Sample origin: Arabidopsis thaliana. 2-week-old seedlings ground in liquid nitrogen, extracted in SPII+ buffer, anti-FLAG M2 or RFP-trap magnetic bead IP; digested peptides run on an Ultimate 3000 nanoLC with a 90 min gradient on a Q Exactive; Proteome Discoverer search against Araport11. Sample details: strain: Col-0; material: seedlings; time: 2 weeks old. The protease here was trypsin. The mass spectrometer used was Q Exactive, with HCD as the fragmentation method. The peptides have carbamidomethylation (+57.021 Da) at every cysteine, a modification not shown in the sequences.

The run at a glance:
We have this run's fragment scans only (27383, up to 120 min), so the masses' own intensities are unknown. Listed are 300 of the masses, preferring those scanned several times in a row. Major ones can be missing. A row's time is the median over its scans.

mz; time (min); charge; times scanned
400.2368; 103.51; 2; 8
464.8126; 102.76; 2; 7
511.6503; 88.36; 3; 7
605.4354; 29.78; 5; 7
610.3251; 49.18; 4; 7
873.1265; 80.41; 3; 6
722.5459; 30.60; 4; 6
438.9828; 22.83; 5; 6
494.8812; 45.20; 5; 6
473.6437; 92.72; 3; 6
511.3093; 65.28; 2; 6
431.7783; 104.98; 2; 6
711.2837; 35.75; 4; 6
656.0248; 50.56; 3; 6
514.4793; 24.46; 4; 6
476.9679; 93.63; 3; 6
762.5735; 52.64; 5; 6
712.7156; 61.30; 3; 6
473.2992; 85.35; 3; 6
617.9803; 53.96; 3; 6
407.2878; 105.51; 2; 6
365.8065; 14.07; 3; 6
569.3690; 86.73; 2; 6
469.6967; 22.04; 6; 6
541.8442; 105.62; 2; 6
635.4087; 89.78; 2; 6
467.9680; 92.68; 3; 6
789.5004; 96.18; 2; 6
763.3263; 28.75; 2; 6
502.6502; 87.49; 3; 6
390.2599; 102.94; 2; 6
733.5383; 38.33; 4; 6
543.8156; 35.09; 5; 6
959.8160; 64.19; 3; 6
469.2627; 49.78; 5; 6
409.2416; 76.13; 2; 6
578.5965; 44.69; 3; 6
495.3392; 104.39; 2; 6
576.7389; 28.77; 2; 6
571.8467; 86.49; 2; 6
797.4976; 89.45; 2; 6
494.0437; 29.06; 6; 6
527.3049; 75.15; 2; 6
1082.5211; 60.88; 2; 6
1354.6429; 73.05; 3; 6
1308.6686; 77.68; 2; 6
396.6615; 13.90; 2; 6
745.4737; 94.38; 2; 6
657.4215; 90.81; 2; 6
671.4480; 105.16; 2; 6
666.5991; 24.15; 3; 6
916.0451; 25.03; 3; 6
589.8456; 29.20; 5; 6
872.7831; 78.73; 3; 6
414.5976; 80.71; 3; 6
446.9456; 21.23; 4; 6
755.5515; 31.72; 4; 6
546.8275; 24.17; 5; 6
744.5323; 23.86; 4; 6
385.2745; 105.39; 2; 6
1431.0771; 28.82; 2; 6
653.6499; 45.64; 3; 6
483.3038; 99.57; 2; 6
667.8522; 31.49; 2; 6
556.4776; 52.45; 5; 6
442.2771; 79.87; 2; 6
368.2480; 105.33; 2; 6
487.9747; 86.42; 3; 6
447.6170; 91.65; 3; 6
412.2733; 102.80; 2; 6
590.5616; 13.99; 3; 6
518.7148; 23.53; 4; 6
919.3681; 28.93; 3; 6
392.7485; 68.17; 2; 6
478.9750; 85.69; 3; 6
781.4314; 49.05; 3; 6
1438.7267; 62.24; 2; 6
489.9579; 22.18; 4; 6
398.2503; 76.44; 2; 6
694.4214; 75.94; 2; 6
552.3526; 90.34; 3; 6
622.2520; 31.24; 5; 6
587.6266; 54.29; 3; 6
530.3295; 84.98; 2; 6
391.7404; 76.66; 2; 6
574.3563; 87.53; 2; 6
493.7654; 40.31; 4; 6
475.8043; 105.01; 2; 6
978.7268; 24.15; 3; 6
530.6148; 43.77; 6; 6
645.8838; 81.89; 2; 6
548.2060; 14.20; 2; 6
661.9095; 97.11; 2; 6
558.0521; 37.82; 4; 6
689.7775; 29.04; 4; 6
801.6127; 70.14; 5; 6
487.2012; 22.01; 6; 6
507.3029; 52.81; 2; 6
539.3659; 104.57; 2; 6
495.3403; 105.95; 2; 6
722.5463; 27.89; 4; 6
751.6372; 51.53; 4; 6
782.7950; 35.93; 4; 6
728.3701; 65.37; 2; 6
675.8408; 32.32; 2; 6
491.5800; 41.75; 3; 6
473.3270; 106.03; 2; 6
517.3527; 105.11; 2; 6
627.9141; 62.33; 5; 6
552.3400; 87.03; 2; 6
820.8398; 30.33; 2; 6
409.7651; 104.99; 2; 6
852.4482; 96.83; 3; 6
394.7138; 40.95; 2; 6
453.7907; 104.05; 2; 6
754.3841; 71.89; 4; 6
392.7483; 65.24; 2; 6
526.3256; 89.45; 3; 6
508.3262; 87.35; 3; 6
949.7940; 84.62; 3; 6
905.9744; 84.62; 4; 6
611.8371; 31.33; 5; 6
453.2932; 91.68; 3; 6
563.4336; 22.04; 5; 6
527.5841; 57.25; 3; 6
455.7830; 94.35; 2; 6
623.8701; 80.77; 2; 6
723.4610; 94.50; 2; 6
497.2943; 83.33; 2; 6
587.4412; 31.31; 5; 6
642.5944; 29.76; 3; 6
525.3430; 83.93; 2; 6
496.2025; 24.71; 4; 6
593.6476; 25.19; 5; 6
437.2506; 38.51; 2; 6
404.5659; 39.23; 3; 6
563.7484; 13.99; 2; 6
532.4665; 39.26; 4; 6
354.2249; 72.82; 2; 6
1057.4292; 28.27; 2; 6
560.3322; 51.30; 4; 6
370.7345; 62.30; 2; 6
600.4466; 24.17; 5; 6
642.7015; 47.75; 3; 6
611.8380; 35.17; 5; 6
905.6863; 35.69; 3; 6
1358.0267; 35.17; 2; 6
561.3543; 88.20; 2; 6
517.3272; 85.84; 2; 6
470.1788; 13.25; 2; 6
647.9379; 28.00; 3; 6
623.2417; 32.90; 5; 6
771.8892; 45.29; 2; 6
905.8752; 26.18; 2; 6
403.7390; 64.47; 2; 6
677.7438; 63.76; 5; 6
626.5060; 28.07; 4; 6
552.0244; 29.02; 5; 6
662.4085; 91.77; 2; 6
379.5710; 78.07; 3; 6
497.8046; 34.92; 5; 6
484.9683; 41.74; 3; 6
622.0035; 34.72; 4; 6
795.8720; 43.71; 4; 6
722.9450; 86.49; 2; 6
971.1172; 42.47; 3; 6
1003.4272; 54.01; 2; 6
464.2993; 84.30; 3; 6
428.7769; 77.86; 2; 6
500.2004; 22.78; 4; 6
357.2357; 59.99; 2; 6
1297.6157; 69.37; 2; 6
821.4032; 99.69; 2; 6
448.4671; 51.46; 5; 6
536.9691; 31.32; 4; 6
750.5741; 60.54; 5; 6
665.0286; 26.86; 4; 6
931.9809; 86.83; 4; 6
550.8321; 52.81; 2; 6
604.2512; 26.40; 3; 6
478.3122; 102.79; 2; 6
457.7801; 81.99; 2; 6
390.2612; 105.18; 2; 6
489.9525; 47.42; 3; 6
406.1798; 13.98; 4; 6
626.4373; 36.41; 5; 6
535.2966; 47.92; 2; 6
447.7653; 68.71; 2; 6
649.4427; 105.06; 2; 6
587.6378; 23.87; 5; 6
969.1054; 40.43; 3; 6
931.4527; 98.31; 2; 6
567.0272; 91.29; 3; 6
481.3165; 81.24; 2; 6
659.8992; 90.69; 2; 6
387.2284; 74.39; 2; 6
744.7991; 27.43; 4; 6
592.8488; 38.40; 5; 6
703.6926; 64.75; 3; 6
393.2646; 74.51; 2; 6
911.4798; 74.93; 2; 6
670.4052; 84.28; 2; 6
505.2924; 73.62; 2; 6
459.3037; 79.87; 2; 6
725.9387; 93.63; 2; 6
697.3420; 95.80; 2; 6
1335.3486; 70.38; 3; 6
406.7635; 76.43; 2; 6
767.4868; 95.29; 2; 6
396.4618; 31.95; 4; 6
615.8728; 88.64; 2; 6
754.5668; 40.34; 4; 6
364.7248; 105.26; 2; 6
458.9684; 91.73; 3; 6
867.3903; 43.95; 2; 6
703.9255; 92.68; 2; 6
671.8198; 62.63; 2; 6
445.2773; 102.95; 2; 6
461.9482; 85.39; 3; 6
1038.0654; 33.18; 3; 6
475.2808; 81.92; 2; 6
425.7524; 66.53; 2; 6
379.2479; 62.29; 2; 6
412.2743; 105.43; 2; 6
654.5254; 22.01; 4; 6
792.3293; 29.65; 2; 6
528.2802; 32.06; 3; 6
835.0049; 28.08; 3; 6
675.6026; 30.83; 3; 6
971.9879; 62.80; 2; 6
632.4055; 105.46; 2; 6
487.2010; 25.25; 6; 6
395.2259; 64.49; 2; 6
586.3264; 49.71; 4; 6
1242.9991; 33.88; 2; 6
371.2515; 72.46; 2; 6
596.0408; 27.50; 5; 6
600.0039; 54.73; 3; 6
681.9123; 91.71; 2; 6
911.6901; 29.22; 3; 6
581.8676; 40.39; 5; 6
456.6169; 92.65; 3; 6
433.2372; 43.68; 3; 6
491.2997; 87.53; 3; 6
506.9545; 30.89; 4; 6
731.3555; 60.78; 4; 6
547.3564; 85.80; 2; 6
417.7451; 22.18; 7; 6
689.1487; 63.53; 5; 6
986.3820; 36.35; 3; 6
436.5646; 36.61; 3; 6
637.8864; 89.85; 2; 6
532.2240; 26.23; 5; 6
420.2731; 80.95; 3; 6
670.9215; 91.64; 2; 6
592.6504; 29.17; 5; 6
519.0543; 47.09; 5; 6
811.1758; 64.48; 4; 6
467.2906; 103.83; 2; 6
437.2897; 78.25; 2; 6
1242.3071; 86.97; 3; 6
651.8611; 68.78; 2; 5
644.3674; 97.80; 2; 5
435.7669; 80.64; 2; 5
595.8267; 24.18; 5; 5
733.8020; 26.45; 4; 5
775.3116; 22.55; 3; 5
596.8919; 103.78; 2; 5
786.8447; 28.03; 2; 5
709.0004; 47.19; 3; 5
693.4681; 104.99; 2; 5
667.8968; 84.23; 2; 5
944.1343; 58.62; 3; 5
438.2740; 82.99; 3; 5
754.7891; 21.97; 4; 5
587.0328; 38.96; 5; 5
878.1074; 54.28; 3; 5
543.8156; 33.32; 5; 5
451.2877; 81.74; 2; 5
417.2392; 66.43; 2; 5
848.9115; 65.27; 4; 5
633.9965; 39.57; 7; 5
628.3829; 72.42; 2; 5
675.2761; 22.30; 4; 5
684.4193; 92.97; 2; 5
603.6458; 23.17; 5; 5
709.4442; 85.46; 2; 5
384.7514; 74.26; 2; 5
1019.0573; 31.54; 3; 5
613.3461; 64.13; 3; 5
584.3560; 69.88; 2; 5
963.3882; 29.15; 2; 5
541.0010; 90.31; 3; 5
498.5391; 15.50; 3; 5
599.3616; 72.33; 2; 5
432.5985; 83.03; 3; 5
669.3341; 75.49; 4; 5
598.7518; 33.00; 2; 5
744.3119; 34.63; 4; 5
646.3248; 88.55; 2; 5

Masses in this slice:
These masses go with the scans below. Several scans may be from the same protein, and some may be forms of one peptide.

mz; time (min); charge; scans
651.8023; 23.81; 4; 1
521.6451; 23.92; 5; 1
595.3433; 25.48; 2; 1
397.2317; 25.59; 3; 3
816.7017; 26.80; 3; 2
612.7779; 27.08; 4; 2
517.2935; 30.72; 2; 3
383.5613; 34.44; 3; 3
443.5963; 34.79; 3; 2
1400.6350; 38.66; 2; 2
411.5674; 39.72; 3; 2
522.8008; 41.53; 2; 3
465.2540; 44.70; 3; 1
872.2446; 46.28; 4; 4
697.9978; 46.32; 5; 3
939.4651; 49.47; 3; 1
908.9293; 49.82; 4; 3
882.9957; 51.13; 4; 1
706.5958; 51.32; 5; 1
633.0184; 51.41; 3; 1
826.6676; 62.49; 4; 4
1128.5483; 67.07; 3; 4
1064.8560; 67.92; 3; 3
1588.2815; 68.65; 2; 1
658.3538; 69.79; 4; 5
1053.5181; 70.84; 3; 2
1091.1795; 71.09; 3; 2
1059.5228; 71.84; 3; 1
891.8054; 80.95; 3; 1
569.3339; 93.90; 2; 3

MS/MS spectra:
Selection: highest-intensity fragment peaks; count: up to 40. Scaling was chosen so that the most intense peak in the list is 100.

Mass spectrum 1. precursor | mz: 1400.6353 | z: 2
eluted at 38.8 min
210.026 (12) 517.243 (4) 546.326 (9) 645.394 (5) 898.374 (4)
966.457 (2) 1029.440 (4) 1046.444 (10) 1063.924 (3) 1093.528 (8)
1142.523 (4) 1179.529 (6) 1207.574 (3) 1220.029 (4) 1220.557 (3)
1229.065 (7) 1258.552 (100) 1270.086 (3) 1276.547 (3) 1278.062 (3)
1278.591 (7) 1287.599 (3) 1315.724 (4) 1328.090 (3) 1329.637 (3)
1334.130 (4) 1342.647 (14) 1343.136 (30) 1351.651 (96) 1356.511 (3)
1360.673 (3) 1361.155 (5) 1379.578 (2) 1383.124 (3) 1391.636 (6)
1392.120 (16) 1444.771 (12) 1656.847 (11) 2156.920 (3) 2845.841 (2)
Candidates, best first:
1. CKLDTTEES(ph)PDERENTAVVSNVVK	leaning
2. CKLDTT(ph)EESPDERENTAVVSNVVK	doubtful
3. CKLDT(ph)TEESPDERENTAVVSNVVK	doubtful
Annotation (best match):
- y5, 546.326
- y6, 645.394
- y12, 1315.724
- y13, 1444.771
- y15, 1656.847
- y20(2+), 1142.523
- b4, 517.243
- b11, 1356.511
- b22(2+), 1278.062
- y20-H3PO4(2+), 1093.528
- y22-H3PO4(2+), 1207.574
- b9-H3PO4, 1046.444
- b18-H3PO4(2+), 1029.440
- b21-H3PO4(2+), 1179.529
- b22-H3PO4(2+), 1229.065
- b23-H3PO4(2+), 1278.591
- parent-H3PO4(2+), 1351.651
- parent-H2O(2+), 1391.636
- parent-NH3(2+), 1392.120

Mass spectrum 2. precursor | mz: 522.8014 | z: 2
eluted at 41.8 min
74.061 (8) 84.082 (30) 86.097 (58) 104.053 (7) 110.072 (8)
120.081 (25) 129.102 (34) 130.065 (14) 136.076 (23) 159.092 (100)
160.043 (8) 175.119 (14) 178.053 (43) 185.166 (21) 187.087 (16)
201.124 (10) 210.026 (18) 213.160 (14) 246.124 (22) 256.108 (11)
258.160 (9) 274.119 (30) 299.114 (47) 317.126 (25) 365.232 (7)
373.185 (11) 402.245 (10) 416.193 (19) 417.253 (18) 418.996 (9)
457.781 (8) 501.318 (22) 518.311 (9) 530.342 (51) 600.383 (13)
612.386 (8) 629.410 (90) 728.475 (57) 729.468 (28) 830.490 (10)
Candidates, best first:
1. (carb)-SWVVLNRK	fairly confident
Annotation:
- y3, 417.253
- y4, 530.342
- y5, 629.410
- y6, 728.475
- y7(2+), 457.781
- b2, 317.126
- b3, 416.193
- y1-H2O, 129.102
- y5-NH3, 612.386
- b2-H2O, 299.114
- internal VL-CO, 185.166
- internal VL, 213.160
- immonium K-NH3, 84.082
- immonium L/I, 86.097
- immonium W, 159.092

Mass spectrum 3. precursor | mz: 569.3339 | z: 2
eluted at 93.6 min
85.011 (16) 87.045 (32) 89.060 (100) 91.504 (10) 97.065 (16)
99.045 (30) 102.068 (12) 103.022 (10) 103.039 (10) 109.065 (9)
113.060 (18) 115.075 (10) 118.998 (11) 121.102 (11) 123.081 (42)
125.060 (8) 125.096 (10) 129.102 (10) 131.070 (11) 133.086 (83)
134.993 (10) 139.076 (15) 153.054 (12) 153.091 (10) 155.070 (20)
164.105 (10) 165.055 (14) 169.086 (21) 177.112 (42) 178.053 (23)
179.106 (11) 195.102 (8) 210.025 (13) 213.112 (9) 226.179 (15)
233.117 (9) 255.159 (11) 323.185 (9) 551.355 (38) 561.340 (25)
Candidates, best first: no reliable match

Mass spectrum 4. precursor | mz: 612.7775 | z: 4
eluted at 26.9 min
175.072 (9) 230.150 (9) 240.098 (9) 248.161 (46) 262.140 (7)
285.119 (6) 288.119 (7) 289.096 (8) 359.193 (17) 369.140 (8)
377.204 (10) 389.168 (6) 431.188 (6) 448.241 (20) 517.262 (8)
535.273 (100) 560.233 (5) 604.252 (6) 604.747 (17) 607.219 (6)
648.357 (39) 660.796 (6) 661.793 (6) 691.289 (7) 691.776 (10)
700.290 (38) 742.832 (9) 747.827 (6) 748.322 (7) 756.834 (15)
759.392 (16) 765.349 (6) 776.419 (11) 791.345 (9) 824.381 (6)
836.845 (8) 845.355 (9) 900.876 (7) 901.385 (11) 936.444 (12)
Candidates, best first:
1. SSQQEESKEHNDLCQLSAETK	confident
Annotation:
- y2, 248.161
- y3, 377.204
- y4, 448.241
- y5, 535.273
- y6, 648.357
- y7, 776.419
- y8, 936.444
- b2, 175.072
- b4, 431.188
- b5, 560.233
- b12(2+), 700.290
- b13(2+), 756.834
- b14(2+), 836.845
- b15(2+), 900.876
- y2-H2O, 230.150
- y3-H2O, 359.193
- y5-H2O, 517.262
- y7-NH3, 759.392
- b3-H2O, 285.119
- b12-H2O(2+), 691.289
- b12-NH3(2+), 691.776
- b13-H2O(2+), 747.827
- b13-NH3(2+), 748.322
- internal SAE, 288.119
- internal CQ, 289.096
- internal SAET, 389.168
- b15(2+) 13C, 901.385

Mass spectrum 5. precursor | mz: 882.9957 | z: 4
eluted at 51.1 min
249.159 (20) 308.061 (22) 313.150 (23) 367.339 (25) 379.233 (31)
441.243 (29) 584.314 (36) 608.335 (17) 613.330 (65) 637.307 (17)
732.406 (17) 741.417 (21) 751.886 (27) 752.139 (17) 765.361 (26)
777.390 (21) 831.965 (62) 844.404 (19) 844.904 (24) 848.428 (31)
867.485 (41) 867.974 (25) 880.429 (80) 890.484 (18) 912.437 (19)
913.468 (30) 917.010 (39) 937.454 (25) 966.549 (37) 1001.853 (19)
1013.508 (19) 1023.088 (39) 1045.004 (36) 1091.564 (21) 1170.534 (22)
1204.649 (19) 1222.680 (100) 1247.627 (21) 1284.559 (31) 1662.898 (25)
Candidates, best first: no reliable match

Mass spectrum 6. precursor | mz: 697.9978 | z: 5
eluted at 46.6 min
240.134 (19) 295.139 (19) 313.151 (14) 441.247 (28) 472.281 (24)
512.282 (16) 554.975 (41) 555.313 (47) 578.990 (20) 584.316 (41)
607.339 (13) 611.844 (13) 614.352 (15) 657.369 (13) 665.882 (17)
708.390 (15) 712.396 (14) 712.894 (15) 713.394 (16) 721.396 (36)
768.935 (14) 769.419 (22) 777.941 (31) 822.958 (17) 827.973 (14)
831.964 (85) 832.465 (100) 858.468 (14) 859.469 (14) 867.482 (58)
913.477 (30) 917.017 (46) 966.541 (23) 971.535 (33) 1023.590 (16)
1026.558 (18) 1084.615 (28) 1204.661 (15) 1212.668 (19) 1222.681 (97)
Candidates, best first:
1. TKLEKEELLQTQLVVAPSQKPVITIDHQATK	confident
Annotation:
- y5, 584.316
- y8, 913.477
- y9, 1026.558
- y11, 1222.681
- y11(2+), 611.844
- y15(2+), 831.964
- y15(3+), 554.975
- y16(2+), 867.482
- y17(2+), 917.017
- y18(2+), 966.541
- b4, 472.281
- b7, 858.468
- b8, 971.535
- b9, 1084.615
- b10, 1212.668
- b11(2+), 657.369
- b12(2+), 721.396
- b13(2+), 777.941
- y11-H2O, 1204.661
- y15-H2O(2+), 822.958
- b6-NH3, 712.396
- b12-NH3(2+), 712.894
- b13-H2O(2+), 768.935
- b13-NH3(2+), 769.419
- internal PSQ-H2O, 295.139
- internal PSQ, 313.151
- internal PSQK, 441.247
- y15(3+) 13C, 555.313
- b12-NH3(2+) 13C, 713.394
- y15(2+) 13C, 832.465
- b7 13C, 859.469

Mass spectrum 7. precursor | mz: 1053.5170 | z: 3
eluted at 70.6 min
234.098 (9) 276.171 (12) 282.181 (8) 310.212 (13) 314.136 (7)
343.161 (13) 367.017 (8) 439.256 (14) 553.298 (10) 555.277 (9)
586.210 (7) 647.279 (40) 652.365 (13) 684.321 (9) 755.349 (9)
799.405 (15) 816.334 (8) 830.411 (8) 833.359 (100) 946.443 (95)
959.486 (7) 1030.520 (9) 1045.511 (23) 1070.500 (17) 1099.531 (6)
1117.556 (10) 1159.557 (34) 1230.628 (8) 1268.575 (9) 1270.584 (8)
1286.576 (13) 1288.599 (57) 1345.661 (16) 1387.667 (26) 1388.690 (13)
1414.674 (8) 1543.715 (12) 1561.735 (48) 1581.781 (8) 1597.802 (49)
Candidates, best first:
1. FKPLAGTDEASLDSEPLVENVLWN(-nh3)GNMTK	doubtful
2. FKPLAGTDEASLDSEPLVENVLWNGN(-nh3)MTK	doubtful
Annotation (best match):
- y6, 647.279
- y7, 833.359
- y8, 946.443
- y9, 1045.511
- y10, 1159.557
- y11, 1288.599
- y12, 1387.667
- y14, 1597.802
- y14(2+), 799.405
- b2, 276.171
- b9, 959.486
- b10, 1030.520
- b11, 1117.556
- b12, 1230.628
- b13, 1345.661
- b15, 1561.735
- y7-NH3, 816.334
- y11-H2O, 1270.584
- b11-H2O, 1099.531
- b14-H2O, 1414.674
- b15-H2O, 1543.715
- internal PLA, 282.181
- internal PLV, 310.212
- internal SEP, 314.136
- internal VEN, 343.161
- internal EPLV, 439.256
- internal PLVEN, 553.298
- internal PLAGTD, 555.277
- internal PLVENV, 652.365

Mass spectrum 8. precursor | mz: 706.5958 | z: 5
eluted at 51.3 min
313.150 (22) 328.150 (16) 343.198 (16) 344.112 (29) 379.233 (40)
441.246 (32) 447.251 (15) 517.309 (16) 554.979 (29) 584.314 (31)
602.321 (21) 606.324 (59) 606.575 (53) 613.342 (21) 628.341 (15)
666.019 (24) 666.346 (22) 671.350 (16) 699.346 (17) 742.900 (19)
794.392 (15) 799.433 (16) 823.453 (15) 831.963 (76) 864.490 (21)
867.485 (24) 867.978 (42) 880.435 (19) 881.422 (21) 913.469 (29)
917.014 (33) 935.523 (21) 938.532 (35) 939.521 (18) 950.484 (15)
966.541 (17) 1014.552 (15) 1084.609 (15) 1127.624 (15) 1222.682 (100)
Candidates, best first: unidentified

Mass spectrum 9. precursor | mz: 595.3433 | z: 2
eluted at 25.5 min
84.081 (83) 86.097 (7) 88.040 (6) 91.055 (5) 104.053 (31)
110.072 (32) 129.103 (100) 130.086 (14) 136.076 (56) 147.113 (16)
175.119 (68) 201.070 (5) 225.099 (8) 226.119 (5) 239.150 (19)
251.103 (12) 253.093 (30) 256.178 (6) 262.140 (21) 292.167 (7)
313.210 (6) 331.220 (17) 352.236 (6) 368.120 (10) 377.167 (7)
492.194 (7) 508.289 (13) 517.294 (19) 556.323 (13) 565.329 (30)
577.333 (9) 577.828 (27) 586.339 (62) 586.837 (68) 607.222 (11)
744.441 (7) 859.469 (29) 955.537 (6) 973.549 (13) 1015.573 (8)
Candidates, best first:
1. VRLVFEDRR	fairly confident
Annotation:
- y1, 175.119
- y2, 331.220
- b2, 256.178
- b6, 744.441
- b7, 859.469
- b8, 1015.573
- b8(2+), 508.289
- y2-H2O, 313.210
- b2-NH3, 239.150
- b3-NH3, 352.236
- parent-H2O(2+), 586.339
- parent-NH3(2+), 586.837
- immonium L/I, 86.097
- immonium D, 88.040

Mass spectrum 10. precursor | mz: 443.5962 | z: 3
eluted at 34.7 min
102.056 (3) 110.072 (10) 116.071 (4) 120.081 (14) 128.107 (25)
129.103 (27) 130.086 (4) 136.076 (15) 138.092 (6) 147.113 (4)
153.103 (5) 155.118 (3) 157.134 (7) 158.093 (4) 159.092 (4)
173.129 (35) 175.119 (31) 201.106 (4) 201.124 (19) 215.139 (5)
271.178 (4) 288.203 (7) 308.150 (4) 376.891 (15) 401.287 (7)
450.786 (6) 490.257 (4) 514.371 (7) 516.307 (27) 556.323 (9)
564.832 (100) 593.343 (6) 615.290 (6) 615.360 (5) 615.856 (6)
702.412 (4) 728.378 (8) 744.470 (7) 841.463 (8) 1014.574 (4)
Candidates, best first:
1. VTPMRTEIIIR	confident
Annotation:
- y1, 175.119
- y2, 288.203
- y3, 401.287
- y4, 514.371
- y6, 744.470
- y7(2+), 450.786
- y8(2+), 516.307
- y9(2+), 564.832
- y9(3+), 376.891
- y10(2+), 615.360
- b2, 201.124
- y1-NH3, 158.093
- y2-NH3, 271.178
- y8-NH3, 1014.574
- y9-NH3(2+), 556.323
- a2, 173.129
- internal PMRTE, 615.290
- internal PMRTEI, 728.378
- immonium E, 102.056
- y10(2+) 13C, 615.856

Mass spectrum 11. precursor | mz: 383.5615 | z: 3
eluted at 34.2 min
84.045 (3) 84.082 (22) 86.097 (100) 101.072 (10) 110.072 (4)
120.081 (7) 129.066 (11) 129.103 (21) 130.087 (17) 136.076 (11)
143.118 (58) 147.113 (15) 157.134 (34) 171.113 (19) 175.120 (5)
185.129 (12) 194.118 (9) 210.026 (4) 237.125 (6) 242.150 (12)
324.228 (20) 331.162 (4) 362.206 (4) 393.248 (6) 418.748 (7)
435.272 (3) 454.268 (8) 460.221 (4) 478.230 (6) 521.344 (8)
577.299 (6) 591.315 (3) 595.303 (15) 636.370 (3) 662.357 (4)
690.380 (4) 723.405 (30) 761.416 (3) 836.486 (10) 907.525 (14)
Candidates, best first:
1. AGIALSDKFVK	confident
Annotation:
- y1, 147.113
- y3, 393.248
- y4, 521.344
- y5, 636.370
- y6, 723.405
- y6(2+), 362.206
- y7, 836.486
- y7(2+), 418.748
- y8, 907.525
- y8(2+), 454.268
- b2, 129.066
- b3, 242.150
- y1-H2O, 129.103
- y1-NH3, 130.087
- a2, 101.072
- internal GI-CO, 143.118
- internal IA-CO, 157.134
- internal GI, 171.113
- internal IA, 185.129
- internal SDK, 331.162
- internal SDKF, 478.230
- immonium K-NH3, 84.082
- immonium L/I, 86.097
- immonium F, 120.081

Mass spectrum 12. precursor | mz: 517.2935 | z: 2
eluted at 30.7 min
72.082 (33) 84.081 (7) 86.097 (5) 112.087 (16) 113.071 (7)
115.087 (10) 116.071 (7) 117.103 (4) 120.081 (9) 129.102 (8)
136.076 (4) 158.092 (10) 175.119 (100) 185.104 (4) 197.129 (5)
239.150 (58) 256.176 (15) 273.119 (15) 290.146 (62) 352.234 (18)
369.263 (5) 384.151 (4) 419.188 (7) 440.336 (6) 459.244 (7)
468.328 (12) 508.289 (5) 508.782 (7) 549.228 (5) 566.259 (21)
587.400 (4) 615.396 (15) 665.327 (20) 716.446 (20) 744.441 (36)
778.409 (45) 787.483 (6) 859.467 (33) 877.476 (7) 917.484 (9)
Relative to scan 9, the neutral mass is about 156.10 Da lighter. The peaks in common include that scan's b2, b6, b7 and y1.
Candidates, best first:
1. VRLVFEDR	confident
Annotation:
- y1, 175.119
- y2, 290.146
- y3, 419.188
- y4, 566.259
- y5, 665.327
- y6, 778.409
- b2, 256.176
- b3, 369.263
- b4, 468.328
- b5, 615.396
- b6, 744.441
- b7, 859.467
- y1-NH3, 158.092
- y2-NH3, 273.119
- y4-NH3, 549.228
- y7-NH3, 917.484
- y7-NH3(2+), 459.244
- b2-NH3, 239.150
- b3-NH3, 352.234
- a4, 440.336
- a5, 587.400
- a6, 716.446
- parent-H2O(2+), 508.289
- parent-NH3(2+), 508.782
- immonium V, 72.082
- immonium L/I, 86.097
- immonium R-NH3, 112.087
- immonium F, 120.081

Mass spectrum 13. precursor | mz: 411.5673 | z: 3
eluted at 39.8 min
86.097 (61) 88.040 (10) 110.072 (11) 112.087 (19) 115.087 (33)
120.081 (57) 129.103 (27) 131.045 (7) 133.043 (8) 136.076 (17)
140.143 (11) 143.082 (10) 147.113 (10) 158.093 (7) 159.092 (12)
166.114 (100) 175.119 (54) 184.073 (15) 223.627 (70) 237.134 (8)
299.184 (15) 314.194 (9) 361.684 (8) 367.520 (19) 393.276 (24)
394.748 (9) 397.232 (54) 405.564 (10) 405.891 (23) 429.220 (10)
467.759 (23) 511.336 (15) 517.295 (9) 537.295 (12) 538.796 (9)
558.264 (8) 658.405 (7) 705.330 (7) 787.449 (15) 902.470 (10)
Against scan 9, the neutral mass is about 43.01 Da heavier. Recurring here: that scan's y1. Moved by the same mass: scan 9's b2 to 299.184, b6 to 787.449, b7 to 902.470.
Candidates, best first:
1. (carb)-VRLVFEDRR	leaning
Annotation:
- y1, 175.119
- y2(2+), 166.114
- y3(2+), 223.627
- y5(2+), 361.684
- y7(2+), 467.759
- b1, 143.082
- b2, 299.184
- b4, 511.336
- b5, 658.405
- b6, 787.449
- b7, 902.470
- y1-NH3, 158.093
- y2-NH3, 314.194
- y3-NH3, 429.220
- y4-NH3, 558.264
- y5-NH3, 705.330
- y8-NH3(2+), 537.295
- a1, 115.087
- parent-H2O(3+), 405.564
- parent-NH3(3+), 405.891
- immonium L/I, 86.097
- immonium D, 88.040
- immonium R-NH3, 112.087
- immonium F, 120.081

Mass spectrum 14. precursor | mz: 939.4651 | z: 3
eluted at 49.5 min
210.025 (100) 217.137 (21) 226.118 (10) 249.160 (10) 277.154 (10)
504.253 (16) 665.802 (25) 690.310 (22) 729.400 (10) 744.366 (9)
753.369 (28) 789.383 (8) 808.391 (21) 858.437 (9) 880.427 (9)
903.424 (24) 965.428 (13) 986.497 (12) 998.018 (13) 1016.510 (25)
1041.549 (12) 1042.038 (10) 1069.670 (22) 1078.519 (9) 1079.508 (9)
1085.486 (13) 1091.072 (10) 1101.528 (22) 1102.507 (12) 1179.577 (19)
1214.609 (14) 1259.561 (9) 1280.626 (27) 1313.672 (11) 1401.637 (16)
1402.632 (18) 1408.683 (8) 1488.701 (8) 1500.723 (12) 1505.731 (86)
Candidates, best first:
1. SNGMIIHYNDNAAVVIDQEGNPKGTR picked at isotope +3	fairly confident
Annotation:
- y7, 729.400
- y8, 858.437
- y9, 986.497
- y10, 1101.528
- y11, 1214.609
- y12, 1313.672
- b7, 753.369
- b11, 1259.561
- b12(2+), 665.802
- b13, 1401.637
- b13 13C, 1402.632

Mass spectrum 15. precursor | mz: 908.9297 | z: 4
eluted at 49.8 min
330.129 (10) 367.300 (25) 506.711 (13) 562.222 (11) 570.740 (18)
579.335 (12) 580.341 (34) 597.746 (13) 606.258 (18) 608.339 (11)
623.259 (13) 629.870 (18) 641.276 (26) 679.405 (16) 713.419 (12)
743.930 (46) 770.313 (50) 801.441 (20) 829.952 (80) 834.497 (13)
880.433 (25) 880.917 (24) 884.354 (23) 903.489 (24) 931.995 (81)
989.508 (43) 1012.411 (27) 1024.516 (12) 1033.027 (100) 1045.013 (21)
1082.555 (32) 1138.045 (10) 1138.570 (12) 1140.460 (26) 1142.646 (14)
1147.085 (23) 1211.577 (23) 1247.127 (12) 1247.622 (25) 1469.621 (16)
Candidates, best first:
1. HCETLENQQAEEVSDGFGDEVVPVEVRPGHIR	confident
Annotation:
- y5, 579.335
- y7, 834.497
- y10(2+), 580.341
- y11(2+), 629.870
- y12(2+), 679.405
- y13(2+), 743.930
- y14(2+), 801.441
- y15(2+), 829.952
- y16(2+), 903.489
- y17(2+), 931.995
- y18(2+), 989.508
- y19(2+), 1033.027
- y20(2+), 1082.555
- y21(2+), 1147.085
- y23(2+), 1247.127
- b5, 641.276
- b6, 770.313
- b7, 884.354
- b8, 1012.411
- b8(2+), 506.711
- b9, 1140.460
- b9(2+), 570.740
- b10(2+), 606.258
- y10-NH3, 1142.646
- y19-NH3(2+), 1024.516
- y21-NH3(2+), 1138.570
- b5-H2O, 623.259
- b9-NH3(2+), 562.222
- b10-NH3(2+), 597.746
- parent(3+), 1211.577
- internal AEE, 330.129
- y23(2+) 13C, 1247.622

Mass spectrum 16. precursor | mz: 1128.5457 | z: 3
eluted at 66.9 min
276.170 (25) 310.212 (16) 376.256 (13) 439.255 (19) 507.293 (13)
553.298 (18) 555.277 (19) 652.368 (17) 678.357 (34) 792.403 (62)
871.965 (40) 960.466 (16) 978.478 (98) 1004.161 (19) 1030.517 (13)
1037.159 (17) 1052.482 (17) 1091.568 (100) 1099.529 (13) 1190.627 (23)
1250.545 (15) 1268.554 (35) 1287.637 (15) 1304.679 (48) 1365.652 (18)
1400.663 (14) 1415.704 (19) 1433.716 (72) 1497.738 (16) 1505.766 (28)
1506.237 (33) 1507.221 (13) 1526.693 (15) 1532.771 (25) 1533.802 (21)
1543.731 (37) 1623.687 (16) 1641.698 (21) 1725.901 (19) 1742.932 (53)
Candidates, best first:
1. FKPLAGTDEAS(ph)LDSEPLVENVLWNGNMTKK	leaning
2. FKPLAGTDEASLDS(ph)EPLVENVLWNGNMTKK	doubtful
Annotation (best match):
- y3, 376.256
- y4, 507.293
- y6, 678.357
- y7, 792.403
- y8, 978.478
- y9, 1091.568
- y10, 1190.627
- y11, 1304.679
- y12, 1433.716
- y13, 1532.771
- y15, 1742.932
- y15(2+), 871.965
- b2, 276.170
- b10, 1030.517
- b15, 1641.698
- y8-H2O, 960.466
- y11-NH3, 1287.637
- y12-H2O, 1415.704
- y15-NH3, 1725.901
- y26-H3PO4(2+), 1400.663
- b11-H3PO4, 1099.529
- b15-H3PO4, 1543.731
- b15-H2O, 1623.687
- internal PLV, 310.212
- internal EPLV, 439.255
- internal PLVEN, 553.298
- internal PLAGTD, 555.277
- internal PLVENV, 652.368

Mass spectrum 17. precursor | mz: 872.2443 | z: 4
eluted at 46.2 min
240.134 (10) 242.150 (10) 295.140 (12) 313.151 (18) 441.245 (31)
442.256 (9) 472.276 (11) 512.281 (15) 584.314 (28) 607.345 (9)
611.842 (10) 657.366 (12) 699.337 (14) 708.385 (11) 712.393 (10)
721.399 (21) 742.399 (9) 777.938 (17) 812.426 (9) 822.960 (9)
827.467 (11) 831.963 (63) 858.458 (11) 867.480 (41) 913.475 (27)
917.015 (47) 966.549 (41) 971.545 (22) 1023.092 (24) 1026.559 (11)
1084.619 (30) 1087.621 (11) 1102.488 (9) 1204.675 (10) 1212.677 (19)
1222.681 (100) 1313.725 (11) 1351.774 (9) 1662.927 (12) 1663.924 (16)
Same neutral mass as scan 6, at another charge and at about the same time. Shared peaks include that scan's y8, y9, y11, y11(2+), y15(2+), y16(2+), y17(2+) and y18(2+).
Candidates, best first:
1. TKLEKEELLQTQLVVAPSQKPVITIDHQATK	confident
Annotation:
- y5, 584.314
- y6, 699.337
- y7, 812.426
- y8, 913.475
- y9, 1026.559
- y11, 1222.681
- y11(2+), 611.842
- y15, 1662.927
- y15(2+), 831.963
- y16(2+), 867.480
- y17(2+), 917.015
- y18(2+), 966.549
- y19(2+), 1023.092
- b4, 472.276
- b7, 858.458
- b8, 971.545
- b9, 1084.619
- b10, 1212.677
- b11, 1313.725
- b11(2+), 657.366
- b12(2+), 721.399
- b13(2+), 777.938
- b14(2+), 827.467
- y11-H2O, 1204.675
- y15-H2O(2+), 822.960
- b6-NH3, 712.393
- internal LQ, 242.150
- internal PSQ-H2O, 295.140
- internal PSQ, 313.151
- internal PSQK, 441.245
- y15 13C, 1663.924

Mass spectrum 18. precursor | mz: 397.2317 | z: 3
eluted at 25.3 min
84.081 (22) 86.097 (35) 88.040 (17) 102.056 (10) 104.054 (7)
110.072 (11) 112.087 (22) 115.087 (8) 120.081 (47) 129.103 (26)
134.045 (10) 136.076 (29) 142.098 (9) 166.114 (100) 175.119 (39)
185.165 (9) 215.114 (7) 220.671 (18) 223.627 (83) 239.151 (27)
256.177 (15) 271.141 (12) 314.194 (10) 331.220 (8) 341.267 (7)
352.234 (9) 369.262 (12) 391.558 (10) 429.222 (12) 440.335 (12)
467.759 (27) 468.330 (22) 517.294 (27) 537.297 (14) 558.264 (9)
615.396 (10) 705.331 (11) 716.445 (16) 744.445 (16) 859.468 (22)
The same neutral mass as scan 9, in a different charge state and at about the same time. Shared peaks include that scan's b2, b6, b7, y1 and y2.
Candidates, best first:
1. VRLVFEDRR	confident
Annotation:
- y1, 175.119
- y2, 331.220
- y2(2+), 166.114
- y3(2+), 223.627
- y7(2+), 467.759
- b2, 256.177
- b3, 369.262
- b4, 468.330
- b5, 615.396
- b6, 744.445
- b7, 859.468
- y2-NH3, 314.194
- y3-NH3, 429.222
- y3-NH3(2+), 215.114
- y4-NH3, 558.264
- y5-NH3, 705.331
- y8-NH3(2+), 537.297
- b2-NH3, 239.151
- b2-NH3(2+), 120.081
- b3-NH3, 352.234
- a3, 341.267
- a4, 440.335
- a6, 716.445
- parent-NH3(3+), 391.558
- immonium L/I, 86.097
- immonium D, 88.040
- immonium E, 102.056
- immonium R-NH3, 112.087

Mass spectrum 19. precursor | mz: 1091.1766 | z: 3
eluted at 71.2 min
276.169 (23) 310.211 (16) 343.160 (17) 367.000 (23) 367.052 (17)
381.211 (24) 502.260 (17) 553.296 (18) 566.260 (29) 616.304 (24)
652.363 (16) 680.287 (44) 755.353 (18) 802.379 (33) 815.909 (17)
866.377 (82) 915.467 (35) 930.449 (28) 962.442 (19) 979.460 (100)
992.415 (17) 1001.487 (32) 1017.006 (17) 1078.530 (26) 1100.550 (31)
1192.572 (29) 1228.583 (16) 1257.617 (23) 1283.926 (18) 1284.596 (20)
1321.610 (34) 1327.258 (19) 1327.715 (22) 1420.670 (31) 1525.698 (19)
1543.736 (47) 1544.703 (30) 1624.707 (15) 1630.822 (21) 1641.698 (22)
Candidates, best first:
1. FKPLAGT(ph)DEASLDSEPLVENVLWNGNM(ox)TK	tentative
2. FKPLAGTDEAS(ph)LDSEPLVENVLWNGNM(ox)TK	doubtful
3. FKPLAGTDEASLDS(ph)EPLVENVLWNGNM(ox)TK	doubtful
Annotation (best match):
- y5, 566.260
- y7, 866.377
- y8, 979.460
- y9, 1078.530
- y10, 1192.572
- y11, 1321.610
- y12, 1420.670
- y14, 1630.822
- y14(2+), 815.909
- b2, 276.169
- b15, 1641.698
- y5-CH4SO, 502.260
- y6-CH4SO, 616.304
- y7-CH4SO, 802.379
- y8-CH4SO, 915.467
- y8-NH3, 962.442
- y11-CH4SO, 1257.617
- b15-H3PO4, 1543.736
- internal PLV, 310.211
- internal VEN, 343.160
- internal PLVEN, 553.296
- internal PLVENV, 652.363

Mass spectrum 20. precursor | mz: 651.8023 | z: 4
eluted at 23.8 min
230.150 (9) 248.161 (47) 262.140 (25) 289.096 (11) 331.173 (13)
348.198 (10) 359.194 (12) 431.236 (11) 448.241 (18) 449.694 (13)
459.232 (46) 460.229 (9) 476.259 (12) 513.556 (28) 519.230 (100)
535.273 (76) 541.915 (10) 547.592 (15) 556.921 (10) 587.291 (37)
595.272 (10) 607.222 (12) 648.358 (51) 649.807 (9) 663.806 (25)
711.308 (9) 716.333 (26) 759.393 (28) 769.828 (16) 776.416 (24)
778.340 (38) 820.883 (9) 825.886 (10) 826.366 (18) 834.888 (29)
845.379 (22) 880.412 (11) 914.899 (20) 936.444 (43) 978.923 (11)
Relative to scan 4, the neutral mass is about 156.10 Da heavier. Shared peaks include that scan's y2, y4, y5, y6, y7 and y8. Moved by the same mass, divided by the ion's charge: scan 4's b2 to 331.173 (b3 here), b4 to 587.291 (b5 here), b5 to 716.333 (b6 here), b12(2+) to 778.340 (b13(2+) here), b13(2+) to 834.888 (b14(2+) here).
Candidates, best first:
1. RSSQQEESKEHNDLCQLSAETK	confident
Annotation:
- y2, 248.161
- y4, 448.241
- y5, 535.273
- y6, 648.358
- y7, 776.416
- y8, 936.444
- y15(2+), 880.412
- b3, 331.173
- b4, 459.232
- b5, 587.291
- b6, 716.333
- b7, 845.379
- b10(2+), 595.272
- b11(2+), 663.806
- b13(2+), 778.340
- b13(3+), 519.230
- b14(2+), 834.888
- b14(3+), 556.921
- b15(2+), 914.899
- b16(2+), 978.923
- y2-H2O, 230.150
- y3-H2O, 359.194
- y7-NH3, 759.393
- b13-NH3(2+), 769.828
- b14-H2O(2+), 825.886
- b14-NH3(2+), 826.366
- a4, 431.236
- internal CQ, 289.096

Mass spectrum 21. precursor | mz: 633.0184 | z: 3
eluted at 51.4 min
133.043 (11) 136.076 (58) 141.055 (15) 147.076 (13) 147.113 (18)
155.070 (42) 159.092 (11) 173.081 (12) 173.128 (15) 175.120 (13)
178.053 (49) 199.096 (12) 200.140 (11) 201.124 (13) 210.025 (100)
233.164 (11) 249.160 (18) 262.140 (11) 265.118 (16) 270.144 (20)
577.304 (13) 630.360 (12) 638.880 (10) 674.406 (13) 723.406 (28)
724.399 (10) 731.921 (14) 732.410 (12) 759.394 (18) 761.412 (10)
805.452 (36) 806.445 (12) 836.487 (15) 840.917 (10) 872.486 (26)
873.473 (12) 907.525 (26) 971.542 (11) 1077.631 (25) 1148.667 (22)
Against scan 11, this peptide measures about 748.37 Da heavier. The peaks in common include that scan's y1, y6, y7 and y8.
Candidates, best first:
1. SSIFDAKAGIALSDKFVK	confident
Annotation:
- y1, 147.113
- y6, 723.406
- y7, 836.487
- y8, 907.525
- y10, 1077.631
- y11, 1148.667
- y12(2+), 638.880
- y13(2+), 674.406
- y14(2+), 731.921
- y15(2+), 805.452
- b3-H2O, 270.144
- a2, 147.076

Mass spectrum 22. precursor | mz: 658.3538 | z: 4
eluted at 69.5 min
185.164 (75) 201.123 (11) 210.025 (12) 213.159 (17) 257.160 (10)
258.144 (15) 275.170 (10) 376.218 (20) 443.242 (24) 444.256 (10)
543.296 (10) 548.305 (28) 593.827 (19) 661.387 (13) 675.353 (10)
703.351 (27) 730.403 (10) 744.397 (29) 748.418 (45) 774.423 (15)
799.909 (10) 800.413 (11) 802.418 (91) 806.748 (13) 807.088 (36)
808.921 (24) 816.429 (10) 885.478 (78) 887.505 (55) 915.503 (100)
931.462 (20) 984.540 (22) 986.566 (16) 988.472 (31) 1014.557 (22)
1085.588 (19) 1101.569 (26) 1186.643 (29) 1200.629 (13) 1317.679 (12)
Candidates, best first:
1. VINDRFGIVEGLMTTVHSITATQK	confident
Annotation:
- y2, 275.170
- y3, 376.218
- y5, 548.305
- y6, 661.387
- y7, 748.418
- y8, 885.478
- y8(2+), 443.242
- y9, 984.540
- y10, 1085.588
- y10(2+), 543.296
- y11, 1186.643
- y11(2+), 593.827
- y12, 1317.679
- y14(2+), 744.397
- y15(2+), 808.921
- y20(3+), 730.403
- y22(3+), 806.748
- b2, 213.159
- b7, 802.418
- b8, 915.503
- b9, 1014.557
- b11, 1200.629
- y2-H2O, 257.160
- y2-NH3, 258.144
- y15-H2O(2+), 799.909
- y15-NH3(2+), 800.413
- a2, 185.164
- a7, 774.423
- a8, 887.505
- internal TV, 201.123
- y22(3+) 13C, 807.088

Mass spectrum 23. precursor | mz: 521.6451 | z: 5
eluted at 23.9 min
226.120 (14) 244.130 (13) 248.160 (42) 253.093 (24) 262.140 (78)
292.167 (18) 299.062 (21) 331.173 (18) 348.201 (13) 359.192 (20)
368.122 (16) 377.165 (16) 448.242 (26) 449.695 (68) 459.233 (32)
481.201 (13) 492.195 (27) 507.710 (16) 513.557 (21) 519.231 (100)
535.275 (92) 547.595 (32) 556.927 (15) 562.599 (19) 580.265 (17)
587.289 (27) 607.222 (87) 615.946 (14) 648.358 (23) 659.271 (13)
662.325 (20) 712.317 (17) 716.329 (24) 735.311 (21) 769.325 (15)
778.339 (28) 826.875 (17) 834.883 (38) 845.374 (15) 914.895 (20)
The same neutral mass as scan 20, in a different charge state and at about the same time. The peaks in common include that scan's b13(3+), b14(2+), b14(3+), b15(2+), y2, y4, y5 and y6.
Candidates, best first:
1. RSSQQEESKEHNDLCQLSAETK	confident
Annotation:
- y2, 248.160
- y4, 448.242
- y5, 535.275
- y6, 648.358
- b3, 331.173
- b4, 459.233
- b5, 587.289
- b6, 716.329
- b7, 845.374
- b13(2+), 778.339
- b13(3+), 519.231
- b14(2+), 834.883
- b14(3+), 556.927
- b15(2+), 914.895
- y3-H2O, 359.192
- b12-NH3(2+), 712.317
- b13-H2O(2+), 769.325

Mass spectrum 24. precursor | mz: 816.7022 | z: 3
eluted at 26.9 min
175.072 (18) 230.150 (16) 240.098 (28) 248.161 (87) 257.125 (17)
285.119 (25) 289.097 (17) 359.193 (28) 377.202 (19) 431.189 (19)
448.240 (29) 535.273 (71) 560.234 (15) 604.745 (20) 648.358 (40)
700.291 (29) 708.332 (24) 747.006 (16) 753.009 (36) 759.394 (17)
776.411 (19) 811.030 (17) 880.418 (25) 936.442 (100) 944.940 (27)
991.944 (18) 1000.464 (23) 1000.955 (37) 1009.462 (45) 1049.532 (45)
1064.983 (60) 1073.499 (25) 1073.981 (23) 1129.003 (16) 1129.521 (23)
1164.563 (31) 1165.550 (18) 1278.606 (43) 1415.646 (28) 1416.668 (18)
Same neutral mass as scan 4, in a different charge state and at about the same time. Recurring here: that scan's b12(2+), y2, y3, y4, y5, y6, y7 and y8.
Candidates, best first:
1. SSQQEESKEHNDLCQLSAETK	confident
Annotation:
- y2, 248.161
- y3, 377.202
- y4, 448.240
- y5, 535.273
- y6, 648.358
- y7, 776.411
- y8, 936.442
- y9, 1049.532
- y10, 1164.563
- y11, 1278.606
- y12, 1415.646
- y12(2+), 708.332
- y15(2+), 880.418
- y16(2+), 944.940
- y17(2+), 1009.462
- y18(2+), 1073.499
- b2, 175.072
- b4, 431.189
- b5, 560.234
- b12(2+), 700.291
- y2-H2O, 230.150
- y3-H2O, 359.193
- y7-NH3, 759.394
- y17-H2O(2+), 1000.464
- y17-NH3(2+), 1000.955
- y18-NH3(2+), 1064.983
- y19-NH3(2+), 1129.003
- b3-H2O, 285.119
- b17-H2O(2+), 991.944
- parent-NH3(3+), 811.030
- internal QQ, 257.125
- internal CQ, 289.097

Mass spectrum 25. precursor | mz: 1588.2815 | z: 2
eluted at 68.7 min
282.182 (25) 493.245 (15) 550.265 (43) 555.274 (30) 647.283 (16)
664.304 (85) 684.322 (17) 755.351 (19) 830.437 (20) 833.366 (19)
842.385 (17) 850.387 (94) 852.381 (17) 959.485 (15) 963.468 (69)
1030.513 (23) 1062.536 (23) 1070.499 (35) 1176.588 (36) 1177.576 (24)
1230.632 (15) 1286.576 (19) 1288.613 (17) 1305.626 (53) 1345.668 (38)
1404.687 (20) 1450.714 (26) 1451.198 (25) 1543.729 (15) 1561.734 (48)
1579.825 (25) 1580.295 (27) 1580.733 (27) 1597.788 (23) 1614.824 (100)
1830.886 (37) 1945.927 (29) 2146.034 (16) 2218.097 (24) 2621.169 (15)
Candidates, best first:
1. FKPLAGTDEASLDSEPLVENVLWNGNMTK	confident
Annotation:
- y4, 493.245
- y5, 550.265
- y6, 664.304
- y7, 850.387
- y8, 963.468
- y9, 1062.536
- y10, 1176.588
- y11, 1305.626
- y12, 1404.687
- y14, 1614.824
- y16, 1830.886
- y17, 1945.927
- y19, 2146.034
- y27(2+), 1450.714
- b8, 830.437
- b9, 959.485
- b10, 1030.513
- b12, 1230.632
- b13, 1345.668
- b15, 1561.734
- y6-NH3, 647.283
- y7-NH3, 833.366
- y11-NH3, 1288.613
- y14-NH3, 1597.788
- b15-H2O, 1543.729
- internal PLA, 282.182
- internal PLAGTD, 555.274

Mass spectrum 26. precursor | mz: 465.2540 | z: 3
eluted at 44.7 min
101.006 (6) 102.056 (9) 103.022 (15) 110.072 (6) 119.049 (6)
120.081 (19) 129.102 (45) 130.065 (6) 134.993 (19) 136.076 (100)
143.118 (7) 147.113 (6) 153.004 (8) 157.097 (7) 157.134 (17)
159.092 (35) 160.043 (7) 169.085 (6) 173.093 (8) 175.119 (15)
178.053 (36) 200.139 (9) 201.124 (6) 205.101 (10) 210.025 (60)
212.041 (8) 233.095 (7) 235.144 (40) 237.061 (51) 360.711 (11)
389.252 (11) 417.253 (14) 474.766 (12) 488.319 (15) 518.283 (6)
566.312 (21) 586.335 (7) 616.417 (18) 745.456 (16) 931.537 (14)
Candidates, best first:
1. YVAEWEKVITR	confident
Annotation:
- y1, 175.119
- y3, 389.252
- y4, 488.319
- y5, 616.417
- y6, 745.456
- y7, 931.537
- y9(2+), 566.312
- a2, 235.144
- immonium E, 102.056
- immonium Y, 136.076
- immonium W, 159.092

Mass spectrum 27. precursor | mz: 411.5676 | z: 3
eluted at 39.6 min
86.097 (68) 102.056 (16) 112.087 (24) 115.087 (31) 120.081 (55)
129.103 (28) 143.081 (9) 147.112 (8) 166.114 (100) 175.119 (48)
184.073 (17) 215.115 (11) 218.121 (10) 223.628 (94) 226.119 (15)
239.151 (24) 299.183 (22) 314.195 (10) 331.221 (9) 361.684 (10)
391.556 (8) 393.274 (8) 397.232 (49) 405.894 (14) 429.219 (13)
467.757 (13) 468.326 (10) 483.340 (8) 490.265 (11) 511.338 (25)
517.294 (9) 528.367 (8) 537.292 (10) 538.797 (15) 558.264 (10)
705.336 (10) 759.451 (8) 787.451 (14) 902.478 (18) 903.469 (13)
Compared with scan 18, this peptide measures about 43.01 Da heavier. Recurring here: scan 18's y1, y2, y2(2+), y3(2+) and y7(2+). Shifted by that mass: scan 18's b2 to 299.183, b4 to 511.338, b6 to 787.451, b7 to 902.478.
Candidates, best first:
1. (carb)-VRLVFEDRR	leaning
Annotation:
- y1, 175.119
- y2, 331.221
- y2(2+), 166.114
- y3(2+), 223.628
- y5(2+), 361.684
- y7(2+), 467.757
- b1, 143.081
- b2, 299.183
- b4, 511.338
- b6, 787.451
- b7, 902.478
- y2-NH3, 314.195
- y3-NH3, 429.219
- y3-NH3(2+), 215.115
- y4-NH3, 558.264
- y5-NH3, 705.336
- y8-NH3(2+), 537.292
- a1, 115.087
- a4, 483.340
- a6, 759.451
- parent-NH3(3+), 405.894
- immonium L/I, 86.097
- immonium E, 102.056
- immonium R-NH3, 112.087
- immonium F, 120.081

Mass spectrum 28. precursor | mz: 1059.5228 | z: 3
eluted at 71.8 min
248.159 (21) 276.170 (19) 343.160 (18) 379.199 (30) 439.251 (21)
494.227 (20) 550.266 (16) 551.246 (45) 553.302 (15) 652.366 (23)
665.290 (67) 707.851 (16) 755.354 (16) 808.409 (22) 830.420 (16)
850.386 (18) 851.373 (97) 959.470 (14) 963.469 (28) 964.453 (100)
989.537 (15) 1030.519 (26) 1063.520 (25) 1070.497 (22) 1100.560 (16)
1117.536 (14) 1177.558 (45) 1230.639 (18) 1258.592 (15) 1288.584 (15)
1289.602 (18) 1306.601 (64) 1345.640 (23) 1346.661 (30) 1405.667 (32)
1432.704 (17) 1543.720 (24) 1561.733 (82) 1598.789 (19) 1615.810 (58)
Relative to scan 25, the neutral mass is about 1.00 Da heavier. The peaks in common include scan 25's b9, b10, b12, b13 and b15. Shifted by that mass: that scan's y6 to 665.290, y7 to 851.373, y8 to 964.453, y9 to 1063.520, y11 to 1306.601.
Candidates, best first:
1. FKPLAGTDEASLDSEPLVENVLWNGN(deam)MTK	leaning
2. FKPLAGTDEASLDSEPLVENVLWN(deam)GNMTK	doubtful
Annotation (best match):
- y2, 248.159
- y3, 379.199
- y4, 494.227
- y5, 551.246
- y6, 665.290
- y7, 851.373
- y8, 964.453
- y9, 1063.520
- y10, 1177.558
- y11, 1306.601
- y12, 1405.667
- y14, 1615.810
- y14(2+), 808.409
- b2, 276.170
- b9, 959.470
- b10, 1030.519
- b11, 1117.536
- b12, 1230.639
- b13, 1345.640
- b14, 1432.704
- b15, 1561.733
- y11-H2O, 1288.584
- y14-NH3, 1598.789
- b11-H2O(2+), 550.266
- b14-H2O(2+), 707.851
- b15-H2O, 1543.720
- internal VEN, 343.160
- internal EPLV, 439.251
- internal PLVENV, 652.366

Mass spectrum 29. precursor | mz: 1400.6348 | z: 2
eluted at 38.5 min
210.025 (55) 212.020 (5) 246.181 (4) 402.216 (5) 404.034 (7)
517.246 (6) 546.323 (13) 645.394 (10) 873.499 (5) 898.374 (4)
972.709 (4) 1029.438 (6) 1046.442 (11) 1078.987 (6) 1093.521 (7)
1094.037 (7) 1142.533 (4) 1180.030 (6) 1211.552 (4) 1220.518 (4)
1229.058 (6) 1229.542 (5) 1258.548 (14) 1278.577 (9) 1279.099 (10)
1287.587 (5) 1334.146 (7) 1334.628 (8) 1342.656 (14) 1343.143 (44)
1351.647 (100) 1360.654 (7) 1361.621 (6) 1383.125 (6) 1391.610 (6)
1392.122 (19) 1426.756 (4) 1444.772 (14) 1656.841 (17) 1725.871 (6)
Candidates, best first:
1. CKLDTTEES(ph)PDERENTAVVSNVVK	leaning
Annotation:
- y2, 246.181
- y5, 546.323
- y6, 645.394
- y13, 1444.772
- y15, 1656.841
- b3, 402.216
- b4, 517.246
- y13-H2O, 1426.756
- y16-H3PO4, 1725.871
- y20-H3PO4(2+), 1093.521
- b9-H3PO4, 1046.442
- b19-H3PO4(2+), 1078.987
- b22-H3PO4(2+), 1229.058
- parent-H3PO4(2+), 1351.647
- parent-NH3(2+), 1392.122

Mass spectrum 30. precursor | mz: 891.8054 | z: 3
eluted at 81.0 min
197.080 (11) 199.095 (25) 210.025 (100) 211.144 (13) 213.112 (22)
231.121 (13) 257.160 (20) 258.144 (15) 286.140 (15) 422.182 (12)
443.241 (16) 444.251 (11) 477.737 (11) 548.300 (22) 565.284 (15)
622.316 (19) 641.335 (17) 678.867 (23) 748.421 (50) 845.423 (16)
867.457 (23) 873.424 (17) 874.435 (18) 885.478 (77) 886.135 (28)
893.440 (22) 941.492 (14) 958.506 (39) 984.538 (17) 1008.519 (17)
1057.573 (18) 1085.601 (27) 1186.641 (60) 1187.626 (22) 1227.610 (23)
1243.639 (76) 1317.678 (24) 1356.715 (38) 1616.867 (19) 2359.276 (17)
Compared with scan 22, the neutral mass is about 43.01 Da heavier. Recurring here: that scan's y5, y7, y8, y8(2+), y9, y10 and y12. Moved by the same mass: that scan's b7 to 845.423, b8 to 958.506, b9 to 1057.573, b11 to 1243.639.
Candidates, best first:
1. (carb)-VINDRFGIVEGLMTTVHSITATQK	fairly confident
Annotation:
- y5, 548.300
- y7, 748.421
- y8, 885.478
- y8(2+), 443.241
- y9, 984.538
- y10, 1085.601
- y12, 1317.678
- b5, 641.335
- b7, 845.423
- b8, 958.506
- b9, 1057.573
- b11, 1243.639
- b11(2+), 622.316
- b12, 1356.715
- b12(2+), 678.867
- y2-H2O, 257.160
- y2-NH3, 258.144
- y8-H2O, 867.457
- y19-NH3(2+), 1008.519
- b8-NH3, 941.492
- parent-NH3(3+), 886.135
- internal VEG, 286.140

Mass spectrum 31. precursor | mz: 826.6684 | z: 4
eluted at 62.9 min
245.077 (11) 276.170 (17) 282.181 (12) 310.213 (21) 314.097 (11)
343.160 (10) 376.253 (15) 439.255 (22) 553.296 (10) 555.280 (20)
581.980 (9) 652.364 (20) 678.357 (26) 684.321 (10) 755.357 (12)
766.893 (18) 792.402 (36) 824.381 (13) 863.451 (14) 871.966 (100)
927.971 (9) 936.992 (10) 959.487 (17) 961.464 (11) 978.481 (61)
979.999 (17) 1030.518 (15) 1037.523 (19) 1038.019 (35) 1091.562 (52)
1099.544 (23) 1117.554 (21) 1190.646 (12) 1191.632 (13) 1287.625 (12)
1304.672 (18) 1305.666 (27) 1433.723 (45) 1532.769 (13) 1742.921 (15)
Against scan 25, the neutral mass is about 128.10 Da heavier. The peaks in common include scan 25's b9 and b10. Shifted by that mass: that scan's y5 to 678.357 (y6 here), y6 to 792.402 (y7 here), y7 to 978.481 (y8 here), y8 to 1091.562 (y9 here), y9 to 1190.646 (y10 here).
Candidates, best first:
1. FKPLAGTDEASLDSEPLVENVLWNGNMTKK	confident
Annotation:
- y3, 376.253
- y6, 678.357
- y7, 792.402
- y8, 978.481
- y9, 1091.562
- y10, 1190.646
- y11, 1304.672
- y12, 1433.723
- y13, 1532.769
- y13(2+), 766.893
- y15, 1742.921
- y15(2+), 871.966
- y17(2+), 979.999
- y18(2+), 1037.523
- b2, 276.170
- b9, 959.487
- b10, 1030.518
- b11, 1117.554
- y8-NH3, 961.464
- y15-NH3(2+), 863.451
- y16-NH3(2+), 927.971
- b11-H2O, 1099.544
- internal DE, 245.077
- internal PLA, 282.181
- internal PLV, 310.213
- internal VEN, 343.160
- internal EPLV, 439.255
- internal PLVEN, 553.296
- internal PLAGTD, 555.280
- internal PLVENV, 652.364
- y18(2+) 13C, 1038.019
- y11 13C, 1305.666

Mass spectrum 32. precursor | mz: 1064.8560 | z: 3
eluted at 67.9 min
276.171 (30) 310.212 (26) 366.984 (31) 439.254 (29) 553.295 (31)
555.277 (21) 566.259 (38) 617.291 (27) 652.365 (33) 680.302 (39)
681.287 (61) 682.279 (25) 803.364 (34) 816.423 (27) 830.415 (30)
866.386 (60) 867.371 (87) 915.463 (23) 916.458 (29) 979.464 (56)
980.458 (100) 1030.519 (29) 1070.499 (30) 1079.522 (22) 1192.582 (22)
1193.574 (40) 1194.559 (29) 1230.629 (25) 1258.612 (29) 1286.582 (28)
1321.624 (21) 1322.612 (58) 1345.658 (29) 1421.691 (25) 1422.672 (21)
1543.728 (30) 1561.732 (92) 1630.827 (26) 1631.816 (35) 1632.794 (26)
Compared with scan 25, this peptide measures about 17.00 Da heavier. Recurring here: that scan's b10, b12, b13 and b15. Moved by the same mass: that scan's y6 to 681.287, y7 to 867.371, y8 to 980.458, y9 to 1079.522, y10 to 1193.574.
Candidates, best first:
1. FKPLAGTDEASLDSEPLVENVLWN(deam)GNM(ox)TK	leaning
2. FKPLAGTDEASLDSEPLVENVLWNGNM(ox)TK picked at isotope +1	doubtful
Annotation (best match):
- y5, 566.259
- y6, 681.287
- y7, 867.371
- y8, 980.458
- y9, 1079.522
- y10, 1193.574
- y11, 1322.612
- y12, 1421.691
- y14, 1631.816
- y14(2+), 816.423
- b2, 276.171
- b10, 1030.519
- b12, 1230.629
- b13, 1345.658
- b15, 1561.732
- y6-CH4SO, 617.291
- y8-CH4SO, 916.458
- y11-CH4SO, 1258.612
- b15-H2O, 1543.728
- internal PLV, 310.212
- internal EPLV, 439.254
- internal PLVEN, 553.295
- internal PLAGTD, 555.277
- internal PLVENV, 652.365

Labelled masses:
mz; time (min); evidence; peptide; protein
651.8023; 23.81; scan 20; RSSQQEESKEHNDLCQLSAETK; COIL
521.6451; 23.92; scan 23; RSSQQEESKEHNDLCQLSAETK; COIL
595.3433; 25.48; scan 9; VRLVFEDRR; COIL
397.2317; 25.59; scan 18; VRLVFEDRR; COIL
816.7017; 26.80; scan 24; SSQQEESKEHNDLCQLSAETK; COIL
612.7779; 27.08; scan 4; SSQQEESKEHNDLCQLSAETK; COIL
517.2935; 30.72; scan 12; VRLVFEDR; COIL
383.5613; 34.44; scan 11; AGIALSDKFVK; GAPC2 (or a close relative)
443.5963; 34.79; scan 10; VTPMRTEIIIR; RPS3B (or a close relative)
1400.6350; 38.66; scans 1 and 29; CKLDTTEES(ph)PDERENTAVVSNVVK (uncertain); COIL, if the peptide is right
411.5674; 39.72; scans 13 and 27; (carb)-VRLVFEDRR (uncertain); COIL, if the peptide is right
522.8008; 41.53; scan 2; (carb)-SWVVLNRK; COIL
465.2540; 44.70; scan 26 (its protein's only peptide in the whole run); YVAEWEKVITR; At4g10320 (rests on one peptide)
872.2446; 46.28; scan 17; TKLEKEELLQTQLVVAPSQKPVITIDHQATK; COIL
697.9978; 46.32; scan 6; TKLEKEELLQTQLVVAPSQKPVITIDHQATK; COIL
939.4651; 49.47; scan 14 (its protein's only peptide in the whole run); SNGMIIHYNDNAAVVIDQEGNPKGTR picked at isotope +3; rpl14 (rests on one peptide)
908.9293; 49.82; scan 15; HCETLENQQAEEVSDGFGDEVVPVEVRPGHIR; COIL
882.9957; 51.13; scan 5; unknown; -
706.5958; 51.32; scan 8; unknown; -
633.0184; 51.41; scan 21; SSIFDAKAGIALSDKFVK; GAPC2 (or a close relative)
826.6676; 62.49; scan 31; FKPLAGTDEASLDSEPLVENVLWNGNMTKK; COIL
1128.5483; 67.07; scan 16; FKPLAGTDEAS(ph)LDSEPLVENVLWNGNMTKK (site uncertain); COIL
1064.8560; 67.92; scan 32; FKPLAGTDEASLDSEPLVENVLWN(deam)GNM(ox)TK (modification uncertain); COIL
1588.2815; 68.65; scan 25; FKPLAGTDEASLDSEPLVENVLWNGNMTK; COIL
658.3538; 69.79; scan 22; VINDRFGIVEGLMTTVHSITATQK; GAPC2 (or a close relative)
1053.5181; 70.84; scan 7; FKPLAGTDEASLDSEPLVENVLWN(-nh3)GNMTK (only a guess); COIL, if the peptide is right
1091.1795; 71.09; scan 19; FKPLAGT(ph)DEASLDSEPLVENVLWNGNM(ox)TK (only a guess); COIL, if the peptide is right
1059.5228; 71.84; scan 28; FKPLAGTDEASLDSEPLVENVLWNGN(deam)MTK (site uncertain); COIL
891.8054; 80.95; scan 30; (carb)-VINDRFGIVEGLMTTVHSITATQK; GAPC2 (or a close relative)
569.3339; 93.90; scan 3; unknown; -

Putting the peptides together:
- Scans 1, 2, 4, 6, 9, 12, 15, 16, 17, 18, 20, 23, 24, 25, 28, 31 and 32: 10 peptides of Coilin (COIL, Q8RWK8). These scans cover residues 8-16, 30-37, 179-202, 233-254, 275-305 and 308-369 of its 608 residues. Scans 7, 13, 19, 27 and 29 may belong here too.
- Scans 11, 21, 22 and 30: 3 peptides of Glyceraldehyde-3-phosphate dehydrogenase GAPC2, cytosolic (GAPC2, Q9FX54). These scans cover residues 167-190 and 296-313 of its 338 residues. Each could also come from a close relative.